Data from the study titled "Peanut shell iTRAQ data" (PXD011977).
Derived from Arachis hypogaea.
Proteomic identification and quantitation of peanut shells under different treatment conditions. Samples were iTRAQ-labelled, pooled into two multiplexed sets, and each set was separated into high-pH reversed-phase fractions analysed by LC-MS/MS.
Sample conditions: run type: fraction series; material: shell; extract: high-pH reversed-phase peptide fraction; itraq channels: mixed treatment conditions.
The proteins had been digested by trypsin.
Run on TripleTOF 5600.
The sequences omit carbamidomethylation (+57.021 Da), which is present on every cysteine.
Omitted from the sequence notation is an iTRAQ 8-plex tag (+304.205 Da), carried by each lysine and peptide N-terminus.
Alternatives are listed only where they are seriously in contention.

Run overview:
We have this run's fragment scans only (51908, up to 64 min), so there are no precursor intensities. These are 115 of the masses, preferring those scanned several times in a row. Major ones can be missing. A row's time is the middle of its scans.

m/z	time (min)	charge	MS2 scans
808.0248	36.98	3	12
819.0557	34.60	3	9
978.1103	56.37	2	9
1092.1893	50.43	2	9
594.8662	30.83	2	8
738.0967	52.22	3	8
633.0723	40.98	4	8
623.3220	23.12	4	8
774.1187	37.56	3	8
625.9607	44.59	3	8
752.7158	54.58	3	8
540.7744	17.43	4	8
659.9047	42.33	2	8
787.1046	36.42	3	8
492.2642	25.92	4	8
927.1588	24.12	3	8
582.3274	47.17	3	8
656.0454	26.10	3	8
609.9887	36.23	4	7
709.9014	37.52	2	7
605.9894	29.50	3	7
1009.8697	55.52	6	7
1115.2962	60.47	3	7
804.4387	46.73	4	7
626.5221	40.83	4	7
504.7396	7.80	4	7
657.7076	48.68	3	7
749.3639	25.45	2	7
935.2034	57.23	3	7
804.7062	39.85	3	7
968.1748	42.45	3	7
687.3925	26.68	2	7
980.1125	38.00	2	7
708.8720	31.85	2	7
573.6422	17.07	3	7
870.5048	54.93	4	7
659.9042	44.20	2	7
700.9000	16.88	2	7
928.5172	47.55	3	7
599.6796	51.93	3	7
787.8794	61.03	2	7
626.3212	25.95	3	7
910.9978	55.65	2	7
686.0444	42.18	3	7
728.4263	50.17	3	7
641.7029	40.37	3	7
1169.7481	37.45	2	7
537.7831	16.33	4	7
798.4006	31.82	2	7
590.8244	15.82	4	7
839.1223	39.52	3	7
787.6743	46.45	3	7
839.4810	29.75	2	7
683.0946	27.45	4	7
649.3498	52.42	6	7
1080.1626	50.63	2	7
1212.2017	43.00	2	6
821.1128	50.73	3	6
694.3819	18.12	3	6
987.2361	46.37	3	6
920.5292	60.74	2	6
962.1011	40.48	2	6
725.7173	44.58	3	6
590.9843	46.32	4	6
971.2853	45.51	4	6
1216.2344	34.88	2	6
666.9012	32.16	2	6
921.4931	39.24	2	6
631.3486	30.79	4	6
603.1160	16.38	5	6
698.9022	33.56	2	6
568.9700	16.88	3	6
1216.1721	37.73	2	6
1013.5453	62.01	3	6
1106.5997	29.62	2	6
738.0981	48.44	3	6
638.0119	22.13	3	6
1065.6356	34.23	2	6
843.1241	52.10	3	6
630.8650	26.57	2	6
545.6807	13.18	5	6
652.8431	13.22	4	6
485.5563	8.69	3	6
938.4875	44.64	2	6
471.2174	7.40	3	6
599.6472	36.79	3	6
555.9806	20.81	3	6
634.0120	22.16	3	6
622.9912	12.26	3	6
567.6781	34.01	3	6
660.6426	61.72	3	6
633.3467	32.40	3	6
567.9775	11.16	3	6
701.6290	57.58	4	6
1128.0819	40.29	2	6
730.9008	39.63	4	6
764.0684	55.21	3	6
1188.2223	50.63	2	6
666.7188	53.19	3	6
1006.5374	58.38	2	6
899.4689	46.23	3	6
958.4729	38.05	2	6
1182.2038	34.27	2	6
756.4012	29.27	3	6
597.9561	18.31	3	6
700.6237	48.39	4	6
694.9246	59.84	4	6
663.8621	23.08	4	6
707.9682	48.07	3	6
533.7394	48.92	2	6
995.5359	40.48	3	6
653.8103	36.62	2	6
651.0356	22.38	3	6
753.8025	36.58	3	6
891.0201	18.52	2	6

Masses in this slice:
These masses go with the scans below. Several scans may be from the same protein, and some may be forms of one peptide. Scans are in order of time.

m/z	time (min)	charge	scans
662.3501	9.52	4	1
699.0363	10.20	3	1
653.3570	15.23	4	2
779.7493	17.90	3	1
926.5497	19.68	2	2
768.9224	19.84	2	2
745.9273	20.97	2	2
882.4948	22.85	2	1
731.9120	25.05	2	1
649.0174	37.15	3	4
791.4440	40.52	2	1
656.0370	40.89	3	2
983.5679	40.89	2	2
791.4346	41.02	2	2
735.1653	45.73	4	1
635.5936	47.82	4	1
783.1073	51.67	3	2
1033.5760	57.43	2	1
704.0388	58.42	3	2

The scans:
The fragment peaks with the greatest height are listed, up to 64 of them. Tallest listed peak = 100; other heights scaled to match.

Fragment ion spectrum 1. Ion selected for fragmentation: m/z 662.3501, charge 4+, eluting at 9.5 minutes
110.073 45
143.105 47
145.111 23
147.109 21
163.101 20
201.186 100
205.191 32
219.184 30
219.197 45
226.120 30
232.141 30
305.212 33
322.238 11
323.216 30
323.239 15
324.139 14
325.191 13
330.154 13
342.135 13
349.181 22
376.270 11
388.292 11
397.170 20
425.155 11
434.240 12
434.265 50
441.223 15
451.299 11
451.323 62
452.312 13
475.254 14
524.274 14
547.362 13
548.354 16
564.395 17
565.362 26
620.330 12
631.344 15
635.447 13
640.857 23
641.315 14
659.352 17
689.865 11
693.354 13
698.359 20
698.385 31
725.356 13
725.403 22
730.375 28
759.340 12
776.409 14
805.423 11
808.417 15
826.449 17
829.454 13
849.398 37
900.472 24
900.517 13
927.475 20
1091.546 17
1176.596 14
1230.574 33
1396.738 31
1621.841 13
Interpretation: EWNDKNPQVTTCNK
Est. probability: 0.99
Peaks accounted for:
tag ion 305.212
b1 434.265
y1 451.323
y2 565.362
b2 620.330
b6-NH3^2 689.865
b6^2 698.385
y3 725.403
y4-H2O 808.417
y4 826.449
b4 849.398
y5 927.475

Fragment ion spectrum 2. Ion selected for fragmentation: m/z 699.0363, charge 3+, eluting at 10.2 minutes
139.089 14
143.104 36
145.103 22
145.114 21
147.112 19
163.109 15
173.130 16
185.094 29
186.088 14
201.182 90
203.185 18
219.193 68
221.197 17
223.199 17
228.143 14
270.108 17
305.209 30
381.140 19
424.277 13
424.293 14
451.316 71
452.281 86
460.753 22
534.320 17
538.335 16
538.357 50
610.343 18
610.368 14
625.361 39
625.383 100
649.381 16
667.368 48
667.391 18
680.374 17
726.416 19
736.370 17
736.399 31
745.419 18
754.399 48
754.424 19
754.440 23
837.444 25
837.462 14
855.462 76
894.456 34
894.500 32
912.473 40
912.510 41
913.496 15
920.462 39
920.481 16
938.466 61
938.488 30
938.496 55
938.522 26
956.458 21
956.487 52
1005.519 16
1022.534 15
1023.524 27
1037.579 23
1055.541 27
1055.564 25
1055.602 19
Interpretation: FGTGSTTVQGTESSK
Est. probability: 0.99
Peaks accounted for:
int. QG 186.088
a1 424.293
y1 451.316
b1 452.281
y2 538.357
b3 610.343
y3 625.383
b4 667.368
b5-H2O 736.399
b5 754.399
y4 754.424
b6-H2O 837.444
y5-H2O 837.462
b6 855.462
y6-H2O 894.500
y6 912.510
b7-H2O 938.488
b7 956.487
y7-H2O 1022.534
y7-NH3 1023.524
b8 1055.564

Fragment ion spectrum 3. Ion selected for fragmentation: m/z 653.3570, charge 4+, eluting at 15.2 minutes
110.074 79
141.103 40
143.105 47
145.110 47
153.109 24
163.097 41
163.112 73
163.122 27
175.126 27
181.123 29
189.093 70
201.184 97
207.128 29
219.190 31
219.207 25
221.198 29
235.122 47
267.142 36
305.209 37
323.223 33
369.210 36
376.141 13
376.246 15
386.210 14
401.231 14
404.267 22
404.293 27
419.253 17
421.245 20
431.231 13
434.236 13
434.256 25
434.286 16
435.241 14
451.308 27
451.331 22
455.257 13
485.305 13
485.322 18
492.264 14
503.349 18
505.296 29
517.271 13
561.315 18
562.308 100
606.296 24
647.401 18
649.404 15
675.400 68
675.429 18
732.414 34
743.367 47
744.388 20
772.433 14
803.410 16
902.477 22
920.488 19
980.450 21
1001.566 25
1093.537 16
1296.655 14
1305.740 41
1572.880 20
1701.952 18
Interpretation: EAGIPHEVLNAKPENVER
Est. probability: 0.90
Peaks accounted for:
imm(H) 110.074
y3-NH3 386.210
b1 434.256
b6^2 455.257
b2 505.296
y4 517.271
b3 562.308
a4 647.401
b4 675.400
y6 743.367
y11 1572.880
y12 1701.952

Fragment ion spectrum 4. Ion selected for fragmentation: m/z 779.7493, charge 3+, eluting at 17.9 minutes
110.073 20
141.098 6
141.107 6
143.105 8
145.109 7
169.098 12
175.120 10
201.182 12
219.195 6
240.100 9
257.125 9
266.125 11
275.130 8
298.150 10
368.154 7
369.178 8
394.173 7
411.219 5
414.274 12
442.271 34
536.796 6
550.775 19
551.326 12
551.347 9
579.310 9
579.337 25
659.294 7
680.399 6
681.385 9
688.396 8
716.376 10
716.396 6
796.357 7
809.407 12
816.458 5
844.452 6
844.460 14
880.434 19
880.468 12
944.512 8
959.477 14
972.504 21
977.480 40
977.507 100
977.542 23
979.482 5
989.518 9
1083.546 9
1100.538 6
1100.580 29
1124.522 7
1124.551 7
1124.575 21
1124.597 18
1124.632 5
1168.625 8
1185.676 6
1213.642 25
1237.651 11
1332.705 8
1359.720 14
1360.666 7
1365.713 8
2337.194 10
Interpretation: HHHQQQLFPAEASSFLR
Est. probability: 0.99
Peaks accounted for:
imm(H) 110.073
int. PA 169.098
y1 175.120
int. QQ 257.125
int. HQ 266.125
int. PAEA 369.178
a1 414.274
b1 442.271
a2 551.326
b2 579.337
a3 688.396
b3 716.396
y7 809.407
a4 816.458
b4 844.452
y8 880.468
a5 944.512
y9-H2O 959.477
b5 972.504
y9 977.507
b6-NH3 1083.546
b6 1100.580
y10 1124.575
b7 1213.642
y11 1237.651
y12 1365.713

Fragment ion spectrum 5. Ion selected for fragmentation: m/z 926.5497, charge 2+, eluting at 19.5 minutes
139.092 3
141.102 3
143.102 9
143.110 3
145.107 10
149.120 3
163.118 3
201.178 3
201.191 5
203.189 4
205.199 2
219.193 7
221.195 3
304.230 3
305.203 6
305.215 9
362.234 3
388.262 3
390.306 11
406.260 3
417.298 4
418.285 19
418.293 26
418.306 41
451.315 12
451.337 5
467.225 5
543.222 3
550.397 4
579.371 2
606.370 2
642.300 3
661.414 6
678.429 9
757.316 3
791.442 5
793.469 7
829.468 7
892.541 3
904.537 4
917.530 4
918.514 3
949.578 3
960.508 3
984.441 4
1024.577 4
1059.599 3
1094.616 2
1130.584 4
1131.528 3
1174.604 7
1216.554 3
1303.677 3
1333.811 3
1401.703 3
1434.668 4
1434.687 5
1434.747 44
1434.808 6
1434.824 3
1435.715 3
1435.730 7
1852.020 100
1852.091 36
Interpretation: LPENAMVDQVK
Est. probability: 0.99
Peaks accounted for:
a1 390.306
b1 418.293
y1 451.315
int. PENAM 543.222
y3-NH3 661.414
y4 793.469
b5 829.468
y5 892.541
precursor-H2O^2 917.530
b6 960.508
y7 1094.616
b8 1174.604
y10 1434.747

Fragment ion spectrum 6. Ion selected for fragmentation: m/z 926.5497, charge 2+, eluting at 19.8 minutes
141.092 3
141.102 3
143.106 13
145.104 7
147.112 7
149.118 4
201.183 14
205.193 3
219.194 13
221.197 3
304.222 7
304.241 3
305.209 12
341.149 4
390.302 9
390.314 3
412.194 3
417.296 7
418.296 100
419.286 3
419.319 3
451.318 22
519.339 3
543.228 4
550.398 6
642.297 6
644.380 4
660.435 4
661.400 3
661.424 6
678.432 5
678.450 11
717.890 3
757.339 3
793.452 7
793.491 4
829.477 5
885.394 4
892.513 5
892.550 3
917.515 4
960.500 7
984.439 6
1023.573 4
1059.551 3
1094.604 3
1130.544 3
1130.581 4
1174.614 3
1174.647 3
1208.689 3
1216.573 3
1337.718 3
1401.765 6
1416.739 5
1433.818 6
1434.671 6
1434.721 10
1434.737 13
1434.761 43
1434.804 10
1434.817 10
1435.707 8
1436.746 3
The same precursor as scan 5 and at about the same time. Shared peaks include that scan's b1, b5, b6, b8, y1, y5, y7 and y10.
Interpretation: LPENAMVDQVK
Est. probability: 0.99
Peaks accounted for:
int. PEN 341.149
a1 390.302
b1 418.296
y1 451.318
int. PENAM 543.228
int. PENAMV 642.297
b3 644.380
y3-H2O 660.435
y3-NH3 661.424
y3 678.450
y10^2 717.890
b5 829.477
y5 892.550
precursor-H2O^2 917.515
b6 960.500
y6 1023.573
y7 1094.604
b8 1174.614
y9 1337.718
y10-H2O 1416.739
y10 1434.761

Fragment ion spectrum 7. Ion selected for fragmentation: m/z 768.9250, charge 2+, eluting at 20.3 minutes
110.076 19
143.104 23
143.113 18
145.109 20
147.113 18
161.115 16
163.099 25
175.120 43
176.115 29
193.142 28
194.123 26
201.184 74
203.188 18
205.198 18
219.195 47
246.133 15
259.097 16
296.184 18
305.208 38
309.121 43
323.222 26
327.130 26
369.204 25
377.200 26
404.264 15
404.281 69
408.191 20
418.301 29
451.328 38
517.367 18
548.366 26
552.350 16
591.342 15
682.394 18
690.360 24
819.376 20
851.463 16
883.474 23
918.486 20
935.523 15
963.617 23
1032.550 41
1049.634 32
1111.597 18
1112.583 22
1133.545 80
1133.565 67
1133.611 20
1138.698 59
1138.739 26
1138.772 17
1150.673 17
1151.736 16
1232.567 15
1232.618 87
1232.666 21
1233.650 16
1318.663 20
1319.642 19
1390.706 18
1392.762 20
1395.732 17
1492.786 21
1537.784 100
Interpretation: VTNVEAIEMAR
Est. probability: 0.90
Peaks accounted for:
y1 175.120
y3 377.200
b1 404.281
y6 690.360
y8 918.486
y10 1133.565

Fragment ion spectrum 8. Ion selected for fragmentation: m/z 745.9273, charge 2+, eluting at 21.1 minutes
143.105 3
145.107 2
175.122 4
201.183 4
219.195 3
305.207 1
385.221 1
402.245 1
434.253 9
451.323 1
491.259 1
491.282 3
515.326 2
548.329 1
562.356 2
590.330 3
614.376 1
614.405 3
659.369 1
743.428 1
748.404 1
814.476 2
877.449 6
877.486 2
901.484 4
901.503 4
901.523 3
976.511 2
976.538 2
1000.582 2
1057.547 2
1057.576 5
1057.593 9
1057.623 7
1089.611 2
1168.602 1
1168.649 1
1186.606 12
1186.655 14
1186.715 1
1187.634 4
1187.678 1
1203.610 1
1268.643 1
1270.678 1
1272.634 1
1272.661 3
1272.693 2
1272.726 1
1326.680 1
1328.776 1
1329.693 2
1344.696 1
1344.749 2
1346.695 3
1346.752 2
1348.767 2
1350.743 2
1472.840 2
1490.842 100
Interpretation: EGVSAEVINLR
Est. probability: 0.99
Peaks accounted for:
y1 175.122
y3-NH3 385.221
y3 402.245
b1 434.253
b2 491.282
y4 515.326
a3 562.356
y5 614.405
b4-H2O 659.369
y6 743.428
b5 748.404
y7 814.476
b6 877.449
y8 901.503
b7 976.538
y9 1000.582
y10 1057.593
b8 1089.611
b9-NH3 1186.606
precursor 1490.842

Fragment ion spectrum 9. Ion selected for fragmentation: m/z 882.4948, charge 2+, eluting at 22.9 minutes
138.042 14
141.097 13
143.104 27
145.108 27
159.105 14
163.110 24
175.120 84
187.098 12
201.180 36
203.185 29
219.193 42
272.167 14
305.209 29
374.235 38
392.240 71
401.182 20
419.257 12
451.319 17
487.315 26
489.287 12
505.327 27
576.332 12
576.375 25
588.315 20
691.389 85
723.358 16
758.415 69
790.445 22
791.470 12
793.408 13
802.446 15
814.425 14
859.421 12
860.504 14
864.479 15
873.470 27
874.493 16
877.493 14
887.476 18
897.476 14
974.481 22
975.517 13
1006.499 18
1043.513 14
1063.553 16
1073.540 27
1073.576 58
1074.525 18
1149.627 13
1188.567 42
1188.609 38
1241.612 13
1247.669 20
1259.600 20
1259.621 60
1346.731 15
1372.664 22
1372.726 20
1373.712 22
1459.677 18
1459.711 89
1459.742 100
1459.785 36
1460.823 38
Interpretation: SLADVSEGLAVQDR
Est. probability: 0.99
Peaks accounted for:
y1 175.120
b1 392.240
y3-NH3 401.182
b2-H2O 487.315
b2 505.327
b3 576.375
y5 588.315
b4 691.389
y7 758.415
precursor-H2O^2 873.470
b6 877.493
y9 974.481
b8 1063.553
y10 1073.576
y11 1188.567
y12-H2O 1241.612
b10 1247.669
y12 1259.621
b11 1346.731
y13 1372.726

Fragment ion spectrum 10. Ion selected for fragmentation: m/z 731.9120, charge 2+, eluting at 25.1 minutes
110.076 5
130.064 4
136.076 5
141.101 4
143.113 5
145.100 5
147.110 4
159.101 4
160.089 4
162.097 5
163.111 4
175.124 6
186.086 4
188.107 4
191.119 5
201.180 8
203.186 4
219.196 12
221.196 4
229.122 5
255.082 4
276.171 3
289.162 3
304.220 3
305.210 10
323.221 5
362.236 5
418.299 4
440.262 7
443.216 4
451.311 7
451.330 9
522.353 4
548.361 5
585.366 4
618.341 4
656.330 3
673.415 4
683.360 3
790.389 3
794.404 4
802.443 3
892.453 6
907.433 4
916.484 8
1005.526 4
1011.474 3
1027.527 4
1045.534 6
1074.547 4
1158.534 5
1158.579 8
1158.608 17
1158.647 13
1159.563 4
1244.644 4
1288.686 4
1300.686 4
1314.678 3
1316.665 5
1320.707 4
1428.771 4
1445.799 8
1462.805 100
Interpretation: LENEIGNITR
Est. probability: 0.80
Peaks accounted for:
y2 276.171
b1 418.299
y7 802.443
y8 916.484
y9-H2O 1027.527
y9 1045.534
b9 1288.686

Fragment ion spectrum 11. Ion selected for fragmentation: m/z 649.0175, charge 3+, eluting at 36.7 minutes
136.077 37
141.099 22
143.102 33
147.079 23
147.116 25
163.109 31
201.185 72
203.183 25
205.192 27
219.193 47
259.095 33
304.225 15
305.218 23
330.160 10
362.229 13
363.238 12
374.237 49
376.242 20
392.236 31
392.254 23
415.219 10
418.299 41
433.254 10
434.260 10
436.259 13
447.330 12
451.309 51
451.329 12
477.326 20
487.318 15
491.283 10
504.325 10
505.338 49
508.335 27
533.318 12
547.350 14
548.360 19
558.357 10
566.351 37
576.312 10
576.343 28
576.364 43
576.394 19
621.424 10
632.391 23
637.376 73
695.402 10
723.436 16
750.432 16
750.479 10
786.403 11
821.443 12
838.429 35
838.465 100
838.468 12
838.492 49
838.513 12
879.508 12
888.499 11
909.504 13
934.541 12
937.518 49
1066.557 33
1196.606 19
Interpretation: SLAFDVEELADK
Est. probability: 0.99
Peaks accounted for:
y1 451.309
a2 477.326
b2-H2O 487.318
b2 505.338
b3-H2O 558.357
y2 566.351
b3 576.364
y3 637.376
b4 723.436
y4 750.479
b5 838.465
y5 879.508
b6 937.518
b7 1066.557

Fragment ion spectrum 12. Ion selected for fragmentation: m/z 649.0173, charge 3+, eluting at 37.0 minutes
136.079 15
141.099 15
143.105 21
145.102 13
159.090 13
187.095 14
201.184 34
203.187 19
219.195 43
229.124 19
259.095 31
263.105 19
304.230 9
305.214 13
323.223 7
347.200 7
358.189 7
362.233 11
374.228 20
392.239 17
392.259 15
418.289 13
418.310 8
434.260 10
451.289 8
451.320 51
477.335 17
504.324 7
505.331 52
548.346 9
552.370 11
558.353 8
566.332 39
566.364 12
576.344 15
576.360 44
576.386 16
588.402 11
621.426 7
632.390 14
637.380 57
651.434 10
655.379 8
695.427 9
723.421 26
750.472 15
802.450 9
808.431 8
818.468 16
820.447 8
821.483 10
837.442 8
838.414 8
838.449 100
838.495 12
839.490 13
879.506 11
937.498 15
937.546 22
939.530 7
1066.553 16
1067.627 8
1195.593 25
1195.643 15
Same precursor as scan 11 and at about the same time. The peaks in common include scan 11's b3, b4, b5, b7, y1, y3, y4 and y5.
Interpretation: SLAFDVEELADK
Est. probability: 0.99
Peaks accounted for:
b1 392.239
y1 451.320
a2 477.335
b2 505.331
b3-H2O 558.353
y2 566.332
b3 576.360
y3 637.380
b4 723.421
y4 750.472
b5-H2O 820.447
b5 838.449
y5 879.506
b6 937.546
b7 1066.553
b8 1195.593

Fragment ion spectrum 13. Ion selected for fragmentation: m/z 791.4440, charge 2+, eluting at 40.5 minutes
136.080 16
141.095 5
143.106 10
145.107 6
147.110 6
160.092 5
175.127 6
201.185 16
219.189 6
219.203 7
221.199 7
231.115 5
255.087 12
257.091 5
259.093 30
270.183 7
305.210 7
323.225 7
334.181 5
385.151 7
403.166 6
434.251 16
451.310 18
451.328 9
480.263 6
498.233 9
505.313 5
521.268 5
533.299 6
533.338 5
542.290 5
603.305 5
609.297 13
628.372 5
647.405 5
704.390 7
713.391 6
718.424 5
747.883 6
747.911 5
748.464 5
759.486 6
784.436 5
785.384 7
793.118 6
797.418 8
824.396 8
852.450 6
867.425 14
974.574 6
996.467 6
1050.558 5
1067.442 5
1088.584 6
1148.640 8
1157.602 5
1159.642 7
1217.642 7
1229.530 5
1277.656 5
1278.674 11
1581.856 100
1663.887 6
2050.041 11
Interpretation: EVLIVDEFTGR
Est. probability: 0.90
Peaks accounted for:
tag ion 305.210
b1 434.251
y4 480.263
y5 609.297
b4 759.486
y10 1148.640

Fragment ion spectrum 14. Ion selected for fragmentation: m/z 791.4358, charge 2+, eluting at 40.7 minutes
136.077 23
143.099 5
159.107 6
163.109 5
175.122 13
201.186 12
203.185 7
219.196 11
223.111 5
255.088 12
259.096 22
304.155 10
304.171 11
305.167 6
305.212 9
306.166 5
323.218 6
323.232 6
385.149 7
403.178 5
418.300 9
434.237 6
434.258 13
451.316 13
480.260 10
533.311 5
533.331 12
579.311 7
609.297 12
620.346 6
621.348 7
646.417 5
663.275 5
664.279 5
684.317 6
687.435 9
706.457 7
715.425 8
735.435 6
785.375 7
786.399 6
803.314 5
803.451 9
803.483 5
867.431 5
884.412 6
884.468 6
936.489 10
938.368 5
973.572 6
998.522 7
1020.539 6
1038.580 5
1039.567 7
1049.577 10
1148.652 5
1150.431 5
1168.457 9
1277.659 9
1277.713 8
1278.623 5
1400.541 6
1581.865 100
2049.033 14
Same precursor as scan 13 and at about the same time. Recurring here: scan 13's b1, y4, y5 and y10.
Interpretation: EVLIVDEFTGR
Est. probability: 0.90
Peaks accounted for:
y1 175.122
b1 434.258
y4 480.260
b2 533.331
y5 609.297
b3 646.417
y8 936.489
b6 973.572
y9 1049.577
y10 1148.652

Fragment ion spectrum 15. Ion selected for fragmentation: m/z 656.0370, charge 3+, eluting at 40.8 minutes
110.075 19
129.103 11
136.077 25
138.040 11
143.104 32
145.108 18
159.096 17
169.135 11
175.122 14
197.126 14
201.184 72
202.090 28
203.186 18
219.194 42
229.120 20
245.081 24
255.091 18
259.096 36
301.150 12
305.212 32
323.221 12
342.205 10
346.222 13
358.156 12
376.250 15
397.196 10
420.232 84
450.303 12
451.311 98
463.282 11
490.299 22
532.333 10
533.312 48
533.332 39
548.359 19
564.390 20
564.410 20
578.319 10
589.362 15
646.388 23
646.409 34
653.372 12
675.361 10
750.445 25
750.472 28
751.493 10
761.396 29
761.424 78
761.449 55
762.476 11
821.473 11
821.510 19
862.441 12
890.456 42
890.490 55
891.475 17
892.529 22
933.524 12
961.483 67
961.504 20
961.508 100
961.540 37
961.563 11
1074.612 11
Interpretation: DILDEAIAAGELK
Est. probability: 0.99
Peaks accounted for:
tag ion 305.212
int. ILD 342.205
b1 420.232
y1 451.311
b2 533.332
y2 564.410
b3 646.409
y4 750.472
b4 761.424
y5 821.510
b5 890.490
y6 892.529
a6 933.524
b6 961.508
b7 1074.612

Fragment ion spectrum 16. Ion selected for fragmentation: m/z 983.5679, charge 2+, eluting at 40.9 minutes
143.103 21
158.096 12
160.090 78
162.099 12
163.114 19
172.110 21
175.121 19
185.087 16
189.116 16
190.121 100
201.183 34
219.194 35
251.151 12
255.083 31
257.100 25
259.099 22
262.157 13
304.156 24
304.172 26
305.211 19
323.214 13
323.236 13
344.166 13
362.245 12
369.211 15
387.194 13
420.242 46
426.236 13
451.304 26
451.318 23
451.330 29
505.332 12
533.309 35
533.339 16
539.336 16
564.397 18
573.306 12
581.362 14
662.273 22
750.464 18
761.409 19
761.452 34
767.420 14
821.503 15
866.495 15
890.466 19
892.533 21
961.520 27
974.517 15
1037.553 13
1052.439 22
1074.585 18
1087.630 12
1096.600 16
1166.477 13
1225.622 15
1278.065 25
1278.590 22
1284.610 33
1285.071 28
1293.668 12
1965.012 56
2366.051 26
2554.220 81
The same neutral mass as scan 15, in a different charge state and at about the same time. Recurring here: scan 15's b1, b6, y1, y2, y4, y5 and y6.
Interpretation: DILDEAIAAGELK
Est. probability: 0.90
Peaks accounted for:
tag ion 305.211
b1 420.242
y1 451.318
a2 505.332
y2 564.397
y4 750.464
y5 821.503
b5 890.466
y6 892.533
b6 961.520
b7 1074.585

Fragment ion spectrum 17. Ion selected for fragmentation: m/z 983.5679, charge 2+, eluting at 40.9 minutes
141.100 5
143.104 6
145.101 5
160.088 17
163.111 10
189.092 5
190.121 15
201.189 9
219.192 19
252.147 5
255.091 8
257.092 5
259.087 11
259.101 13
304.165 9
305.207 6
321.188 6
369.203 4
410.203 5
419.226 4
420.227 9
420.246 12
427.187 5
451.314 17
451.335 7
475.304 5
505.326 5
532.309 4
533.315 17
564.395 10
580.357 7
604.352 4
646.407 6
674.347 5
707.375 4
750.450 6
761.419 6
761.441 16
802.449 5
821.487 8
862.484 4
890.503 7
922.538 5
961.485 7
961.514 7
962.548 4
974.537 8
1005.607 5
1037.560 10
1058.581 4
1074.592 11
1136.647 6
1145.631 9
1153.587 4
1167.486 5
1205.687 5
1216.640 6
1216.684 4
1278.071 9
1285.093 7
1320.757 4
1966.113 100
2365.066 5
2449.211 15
The same precursor as scan 16 and at about the same time. Recurring here: that scan's b1, b6, b7, y1 and y2.
Interpretation: DILDEAIAAGELK
Est. probability: 0.99
Peaks accounted for:
b1 420.246
y1 451.314
a2 505.326
b2 533.315
y2 564.395
b3 646.407
b4 761.441
b6 961.514
y7 1005.607
b7 1074.592
b8 1145.631
y9 1205.687
b9 1216.684
y10 1320.757
precursor 1966.113

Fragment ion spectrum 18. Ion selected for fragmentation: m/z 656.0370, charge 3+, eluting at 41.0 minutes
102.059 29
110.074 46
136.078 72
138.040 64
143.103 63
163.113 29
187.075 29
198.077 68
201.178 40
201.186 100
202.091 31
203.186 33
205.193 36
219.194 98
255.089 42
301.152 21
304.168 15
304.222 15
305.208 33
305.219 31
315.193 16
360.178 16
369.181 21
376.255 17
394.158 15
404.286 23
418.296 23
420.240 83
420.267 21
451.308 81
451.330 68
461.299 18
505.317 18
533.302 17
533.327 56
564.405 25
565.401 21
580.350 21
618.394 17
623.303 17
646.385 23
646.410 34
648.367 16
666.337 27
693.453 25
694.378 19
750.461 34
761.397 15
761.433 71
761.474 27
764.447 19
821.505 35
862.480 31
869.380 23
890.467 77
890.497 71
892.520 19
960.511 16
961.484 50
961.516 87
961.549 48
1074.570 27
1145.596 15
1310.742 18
Same precursor as scan 15 and at about the same time. The peaks in common include that scan's b1, b2, b3, b4, b6, y2, y4 and y5.
Interpretation: DILDEAIAAGELK
Est. probability: 0.99
Peaks accounted for:
b1 420.240
b2 533.327
y2 564.405
b3 646.410
y3 693.453
y4 750.461
b4 761.433
y5 821.505
a5 862.480
b5 890.467
b6 961.516

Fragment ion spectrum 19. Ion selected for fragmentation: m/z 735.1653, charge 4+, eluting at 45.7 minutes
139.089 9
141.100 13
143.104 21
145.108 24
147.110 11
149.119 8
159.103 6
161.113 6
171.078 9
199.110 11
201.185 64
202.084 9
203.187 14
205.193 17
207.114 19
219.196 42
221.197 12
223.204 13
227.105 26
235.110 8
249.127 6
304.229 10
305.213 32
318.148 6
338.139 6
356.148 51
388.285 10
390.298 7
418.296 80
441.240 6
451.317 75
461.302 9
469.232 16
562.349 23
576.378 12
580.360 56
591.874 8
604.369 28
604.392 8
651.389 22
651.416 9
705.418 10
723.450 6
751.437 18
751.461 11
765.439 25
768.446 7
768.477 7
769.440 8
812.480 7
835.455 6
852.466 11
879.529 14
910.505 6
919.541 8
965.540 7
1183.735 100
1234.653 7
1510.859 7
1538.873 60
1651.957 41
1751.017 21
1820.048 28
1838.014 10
Interpretation: LWFKPEELVSFTSNAEK
Est. probability: 0.99
Peaks accounted for:
a1 390.298
b1 418.296
y1 451.317
y2-H2O 562.349
a2 576.378
y2 580.360
b2 604.369
y3 651.389
b6^2 705.418
a3 723.450
b3 751.437
y4 765.439
y5-NH3 835.455
y5 852.466
b10^2 919.541
b4 1183.735
b7 1538.873
b8 1651.957
b9 1751.017
b10-H2O 1820.048

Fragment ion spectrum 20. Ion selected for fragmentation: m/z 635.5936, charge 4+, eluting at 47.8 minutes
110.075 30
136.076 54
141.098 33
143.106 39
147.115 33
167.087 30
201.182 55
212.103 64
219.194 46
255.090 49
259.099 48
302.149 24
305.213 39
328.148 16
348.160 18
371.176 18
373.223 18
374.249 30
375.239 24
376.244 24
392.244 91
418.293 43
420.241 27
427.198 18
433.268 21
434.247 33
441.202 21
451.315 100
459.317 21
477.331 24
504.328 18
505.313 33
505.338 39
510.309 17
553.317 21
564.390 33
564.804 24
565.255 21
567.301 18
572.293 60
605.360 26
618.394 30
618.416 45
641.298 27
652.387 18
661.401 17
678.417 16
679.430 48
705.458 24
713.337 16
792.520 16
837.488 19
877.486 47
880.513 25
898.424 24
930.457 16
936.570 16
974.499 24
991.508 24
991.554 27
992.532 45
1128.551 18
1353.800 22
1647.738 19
Interpretation: SIISGDNPGFMPNILDIK
Est. probability: 0.99
Peaks accounted for:
int. PGF 302.149
tag ion 305.213
b1 392.244
y1 451.315
a2 477.331
b2 505.338
b3 618.416
y3 679.430
b4 705.458
y4 792.520
b6 877.486
b7-NH3 974.499
b7 991.554

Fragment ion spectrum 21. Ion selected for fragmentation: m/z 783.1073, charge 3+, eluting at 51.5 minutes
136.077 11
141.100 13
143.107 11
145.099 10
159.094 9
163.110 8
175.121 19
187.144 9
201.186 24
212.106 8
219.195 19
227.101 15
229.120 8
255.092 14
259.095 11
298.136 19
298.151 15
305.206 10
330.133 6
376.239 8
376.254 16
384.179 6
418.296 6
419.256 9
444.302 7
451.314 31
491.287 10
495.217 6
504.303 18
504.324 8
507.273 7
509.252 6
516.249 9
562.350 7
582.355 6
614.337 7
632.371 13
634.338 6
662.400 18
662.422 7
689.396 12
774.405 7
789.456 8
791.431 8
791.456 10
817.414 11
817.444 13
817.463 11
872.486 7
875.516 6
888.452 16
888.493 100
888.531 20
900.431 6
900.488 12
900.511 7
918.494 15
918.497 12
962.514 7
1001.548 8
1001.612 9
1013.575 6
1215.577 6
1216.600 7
Interpretation: AQQGQTLDSLLPEAFAVVR
Est. probability: 0.99
Peaks accounted for:
y1 175.121
b1 376.254
y4 444.302
b2 504.303
int. PEAFA 516.249
b3 632.371
y6 662.400
b4 689.396
y7-NH3 774.405
a5 789.456
y7 791.431
b5 817.444
y8 888.493
b6-H2O 900.488
b6 918.494
b7-H2O 1013.575
b9-NH3 1216.600

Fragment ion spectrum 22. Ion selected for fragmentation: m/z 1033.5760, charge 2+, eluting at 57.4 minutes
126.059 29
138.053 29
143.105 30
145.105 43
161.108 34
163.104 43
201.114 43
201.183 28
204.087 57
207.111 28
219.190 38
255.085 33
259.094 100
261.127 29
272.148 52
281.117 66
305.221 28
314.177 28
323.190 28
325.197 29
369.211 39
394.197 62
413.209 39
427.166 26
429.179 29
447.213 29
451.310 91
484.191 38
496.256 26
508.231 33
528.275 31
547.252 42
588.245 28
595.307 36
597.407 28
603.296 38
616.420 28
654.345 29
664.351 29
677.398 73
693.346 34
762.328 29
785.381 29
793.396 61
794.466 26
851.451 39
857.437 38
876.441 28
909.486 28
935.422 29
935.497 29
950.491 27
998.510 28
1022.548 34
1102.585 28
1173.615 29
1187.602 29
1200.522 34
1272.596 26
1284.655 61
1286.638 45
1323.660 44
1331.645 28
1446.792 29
Interpretation: none found

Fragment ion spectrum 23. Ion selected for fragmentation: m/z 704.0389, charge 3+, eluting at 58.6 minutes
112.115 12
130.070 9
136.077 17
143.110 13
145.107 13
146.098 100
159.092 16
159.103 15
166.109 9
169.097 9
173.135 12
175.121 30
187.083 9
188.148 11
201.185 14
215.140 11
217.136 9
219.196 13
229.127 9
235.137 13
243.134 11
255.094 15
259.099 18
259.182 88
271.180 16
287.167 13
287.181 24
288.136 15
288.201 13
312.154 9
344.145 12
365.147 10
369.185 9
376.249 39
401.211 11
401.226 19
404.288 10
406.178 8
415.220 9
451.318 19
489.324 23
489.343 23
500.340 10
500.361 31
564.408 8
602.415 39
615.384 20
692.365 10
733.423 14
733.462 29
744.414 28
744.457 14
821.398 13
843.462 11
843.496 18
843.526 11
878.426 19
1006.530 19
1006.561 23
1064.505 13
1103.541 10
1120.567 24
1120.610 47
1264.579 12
Interpretation: ALIMIEAWGESTSELR
Est. probability: 0.99
Peaks accounted for:
imm(W) 159.092
y1 175.121
y2-NH3 271.180
y2 288.201
b1 376.249
b2 489.343
b3 602.415
y6 692.365
b4 733.462
y7 821.398
y8 878.426
y9 1064.505
y11 1264.579

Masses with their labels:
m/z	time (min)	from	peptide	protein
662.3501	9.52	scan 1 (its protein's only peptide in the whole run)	EWNDKNPQVTTCNK	Transmembrane 9 superfamily member (A0A444XD67) (rests on one peptide)
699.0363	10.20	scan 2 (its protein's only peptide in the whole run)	FGTGSTTVQGTESSK	THO1-MOS11 C-terminal domain-containing protein (A0A444YN04) (rests on one peptide)
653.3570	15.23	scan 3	EAGIPHEVLNAKPENVER	Protein translocase subunit SecA (A0A445BLN6)
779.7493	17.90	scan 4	HHHQQQLFPAEASSFLR	SHSP domain-containing protein (A0A444YD32)
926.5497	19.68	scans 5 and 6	LPENAMVDQVK	SHSP domain-containing protein (A0A444YD32)
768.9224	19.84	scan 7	VTNVEAIEMAR	cysteine synthase (A0A444YQJ1)
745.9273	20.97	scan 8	EGVSAEVINLR	Pyruvate dehydrogenase E1 component subunit beta (A0A445BLL2)
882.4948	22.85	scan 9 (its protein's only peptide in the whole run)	SLADVSEGLAVQDR	Abscisic acid receptor PYL8 (A0A445BSJ1) (rests on one peptide)
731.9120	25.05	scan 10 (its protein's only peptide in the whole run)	LENEIGNITR (uncertain)	SAM-dependent MTase RsmB/NOP-type domain-containing protein (A0A445DMY2), if the peptide is right (rests on one peptide)
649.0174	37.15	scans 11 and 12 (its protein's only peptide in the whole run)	SLAFDVEELADK	AB hydrolase-1 domain-containing protein (A0A444YB73) (rests on one peptide)
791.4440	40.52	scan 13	EVLIVDEFTGR	Protein translocase subunit SecA (A0A445BLN6)
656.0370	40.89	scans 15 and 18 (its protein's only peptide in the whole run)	DILDEAIAAGELK	J domain-containing protein (A0A445AIC1) (rests on one peptide)
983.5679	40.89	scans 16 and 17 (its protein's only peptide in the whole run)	DILDEAIAAGELK	J domain-containing protein (A0A445AIC1) (rests on one peptide)
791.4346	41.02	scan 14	EVLIVDEFTGR	Protein translocase subunit SecA (A0A445BLN6)
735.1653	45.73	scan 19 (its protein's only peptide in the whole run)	LWFKPEELVSFTSNAEK	Nucleoside diphosphate kinase (A0A444ZZK7) (rests on one peptide)
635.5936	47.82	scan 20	SIISGDNPGFMPNILDIK	cysteine synthase (A0A444YQJ1)
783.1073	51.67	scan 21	AQQGQTLDSLLPEAFAVVR	Protein translocase subunit SecA (A0A445BLN6)
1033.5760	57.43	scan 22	unassigned	-
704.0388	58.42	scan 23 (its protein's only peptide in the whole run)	ALIMIEAWGESTSELR	VHS domain-containing protein (A0A445D6X5) (rests on one peptide)

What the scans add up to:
- Scans 3, 13, 14 and 21: 3 peptides of Protein translocase subunit SecA (Ahy_A09g045136, A0A445BLN6). These scans cover residues 129-147, 423-433 and 562-579 of its 1058 residues.
- Scans 4, 5 and 6: 2 peptides of SHSP domain-containing protein (Ahy_B07g087831, A0A444YD32). These scans cover residues 39-55 and 124-134 of its 296 residues.
- Scans 7 and 20: 2 peptides of cysteine synthase (Ahy_B06g083871, A0A444YQJ1). These scans cover residues 278-295 and 303-313 of its 375 residues.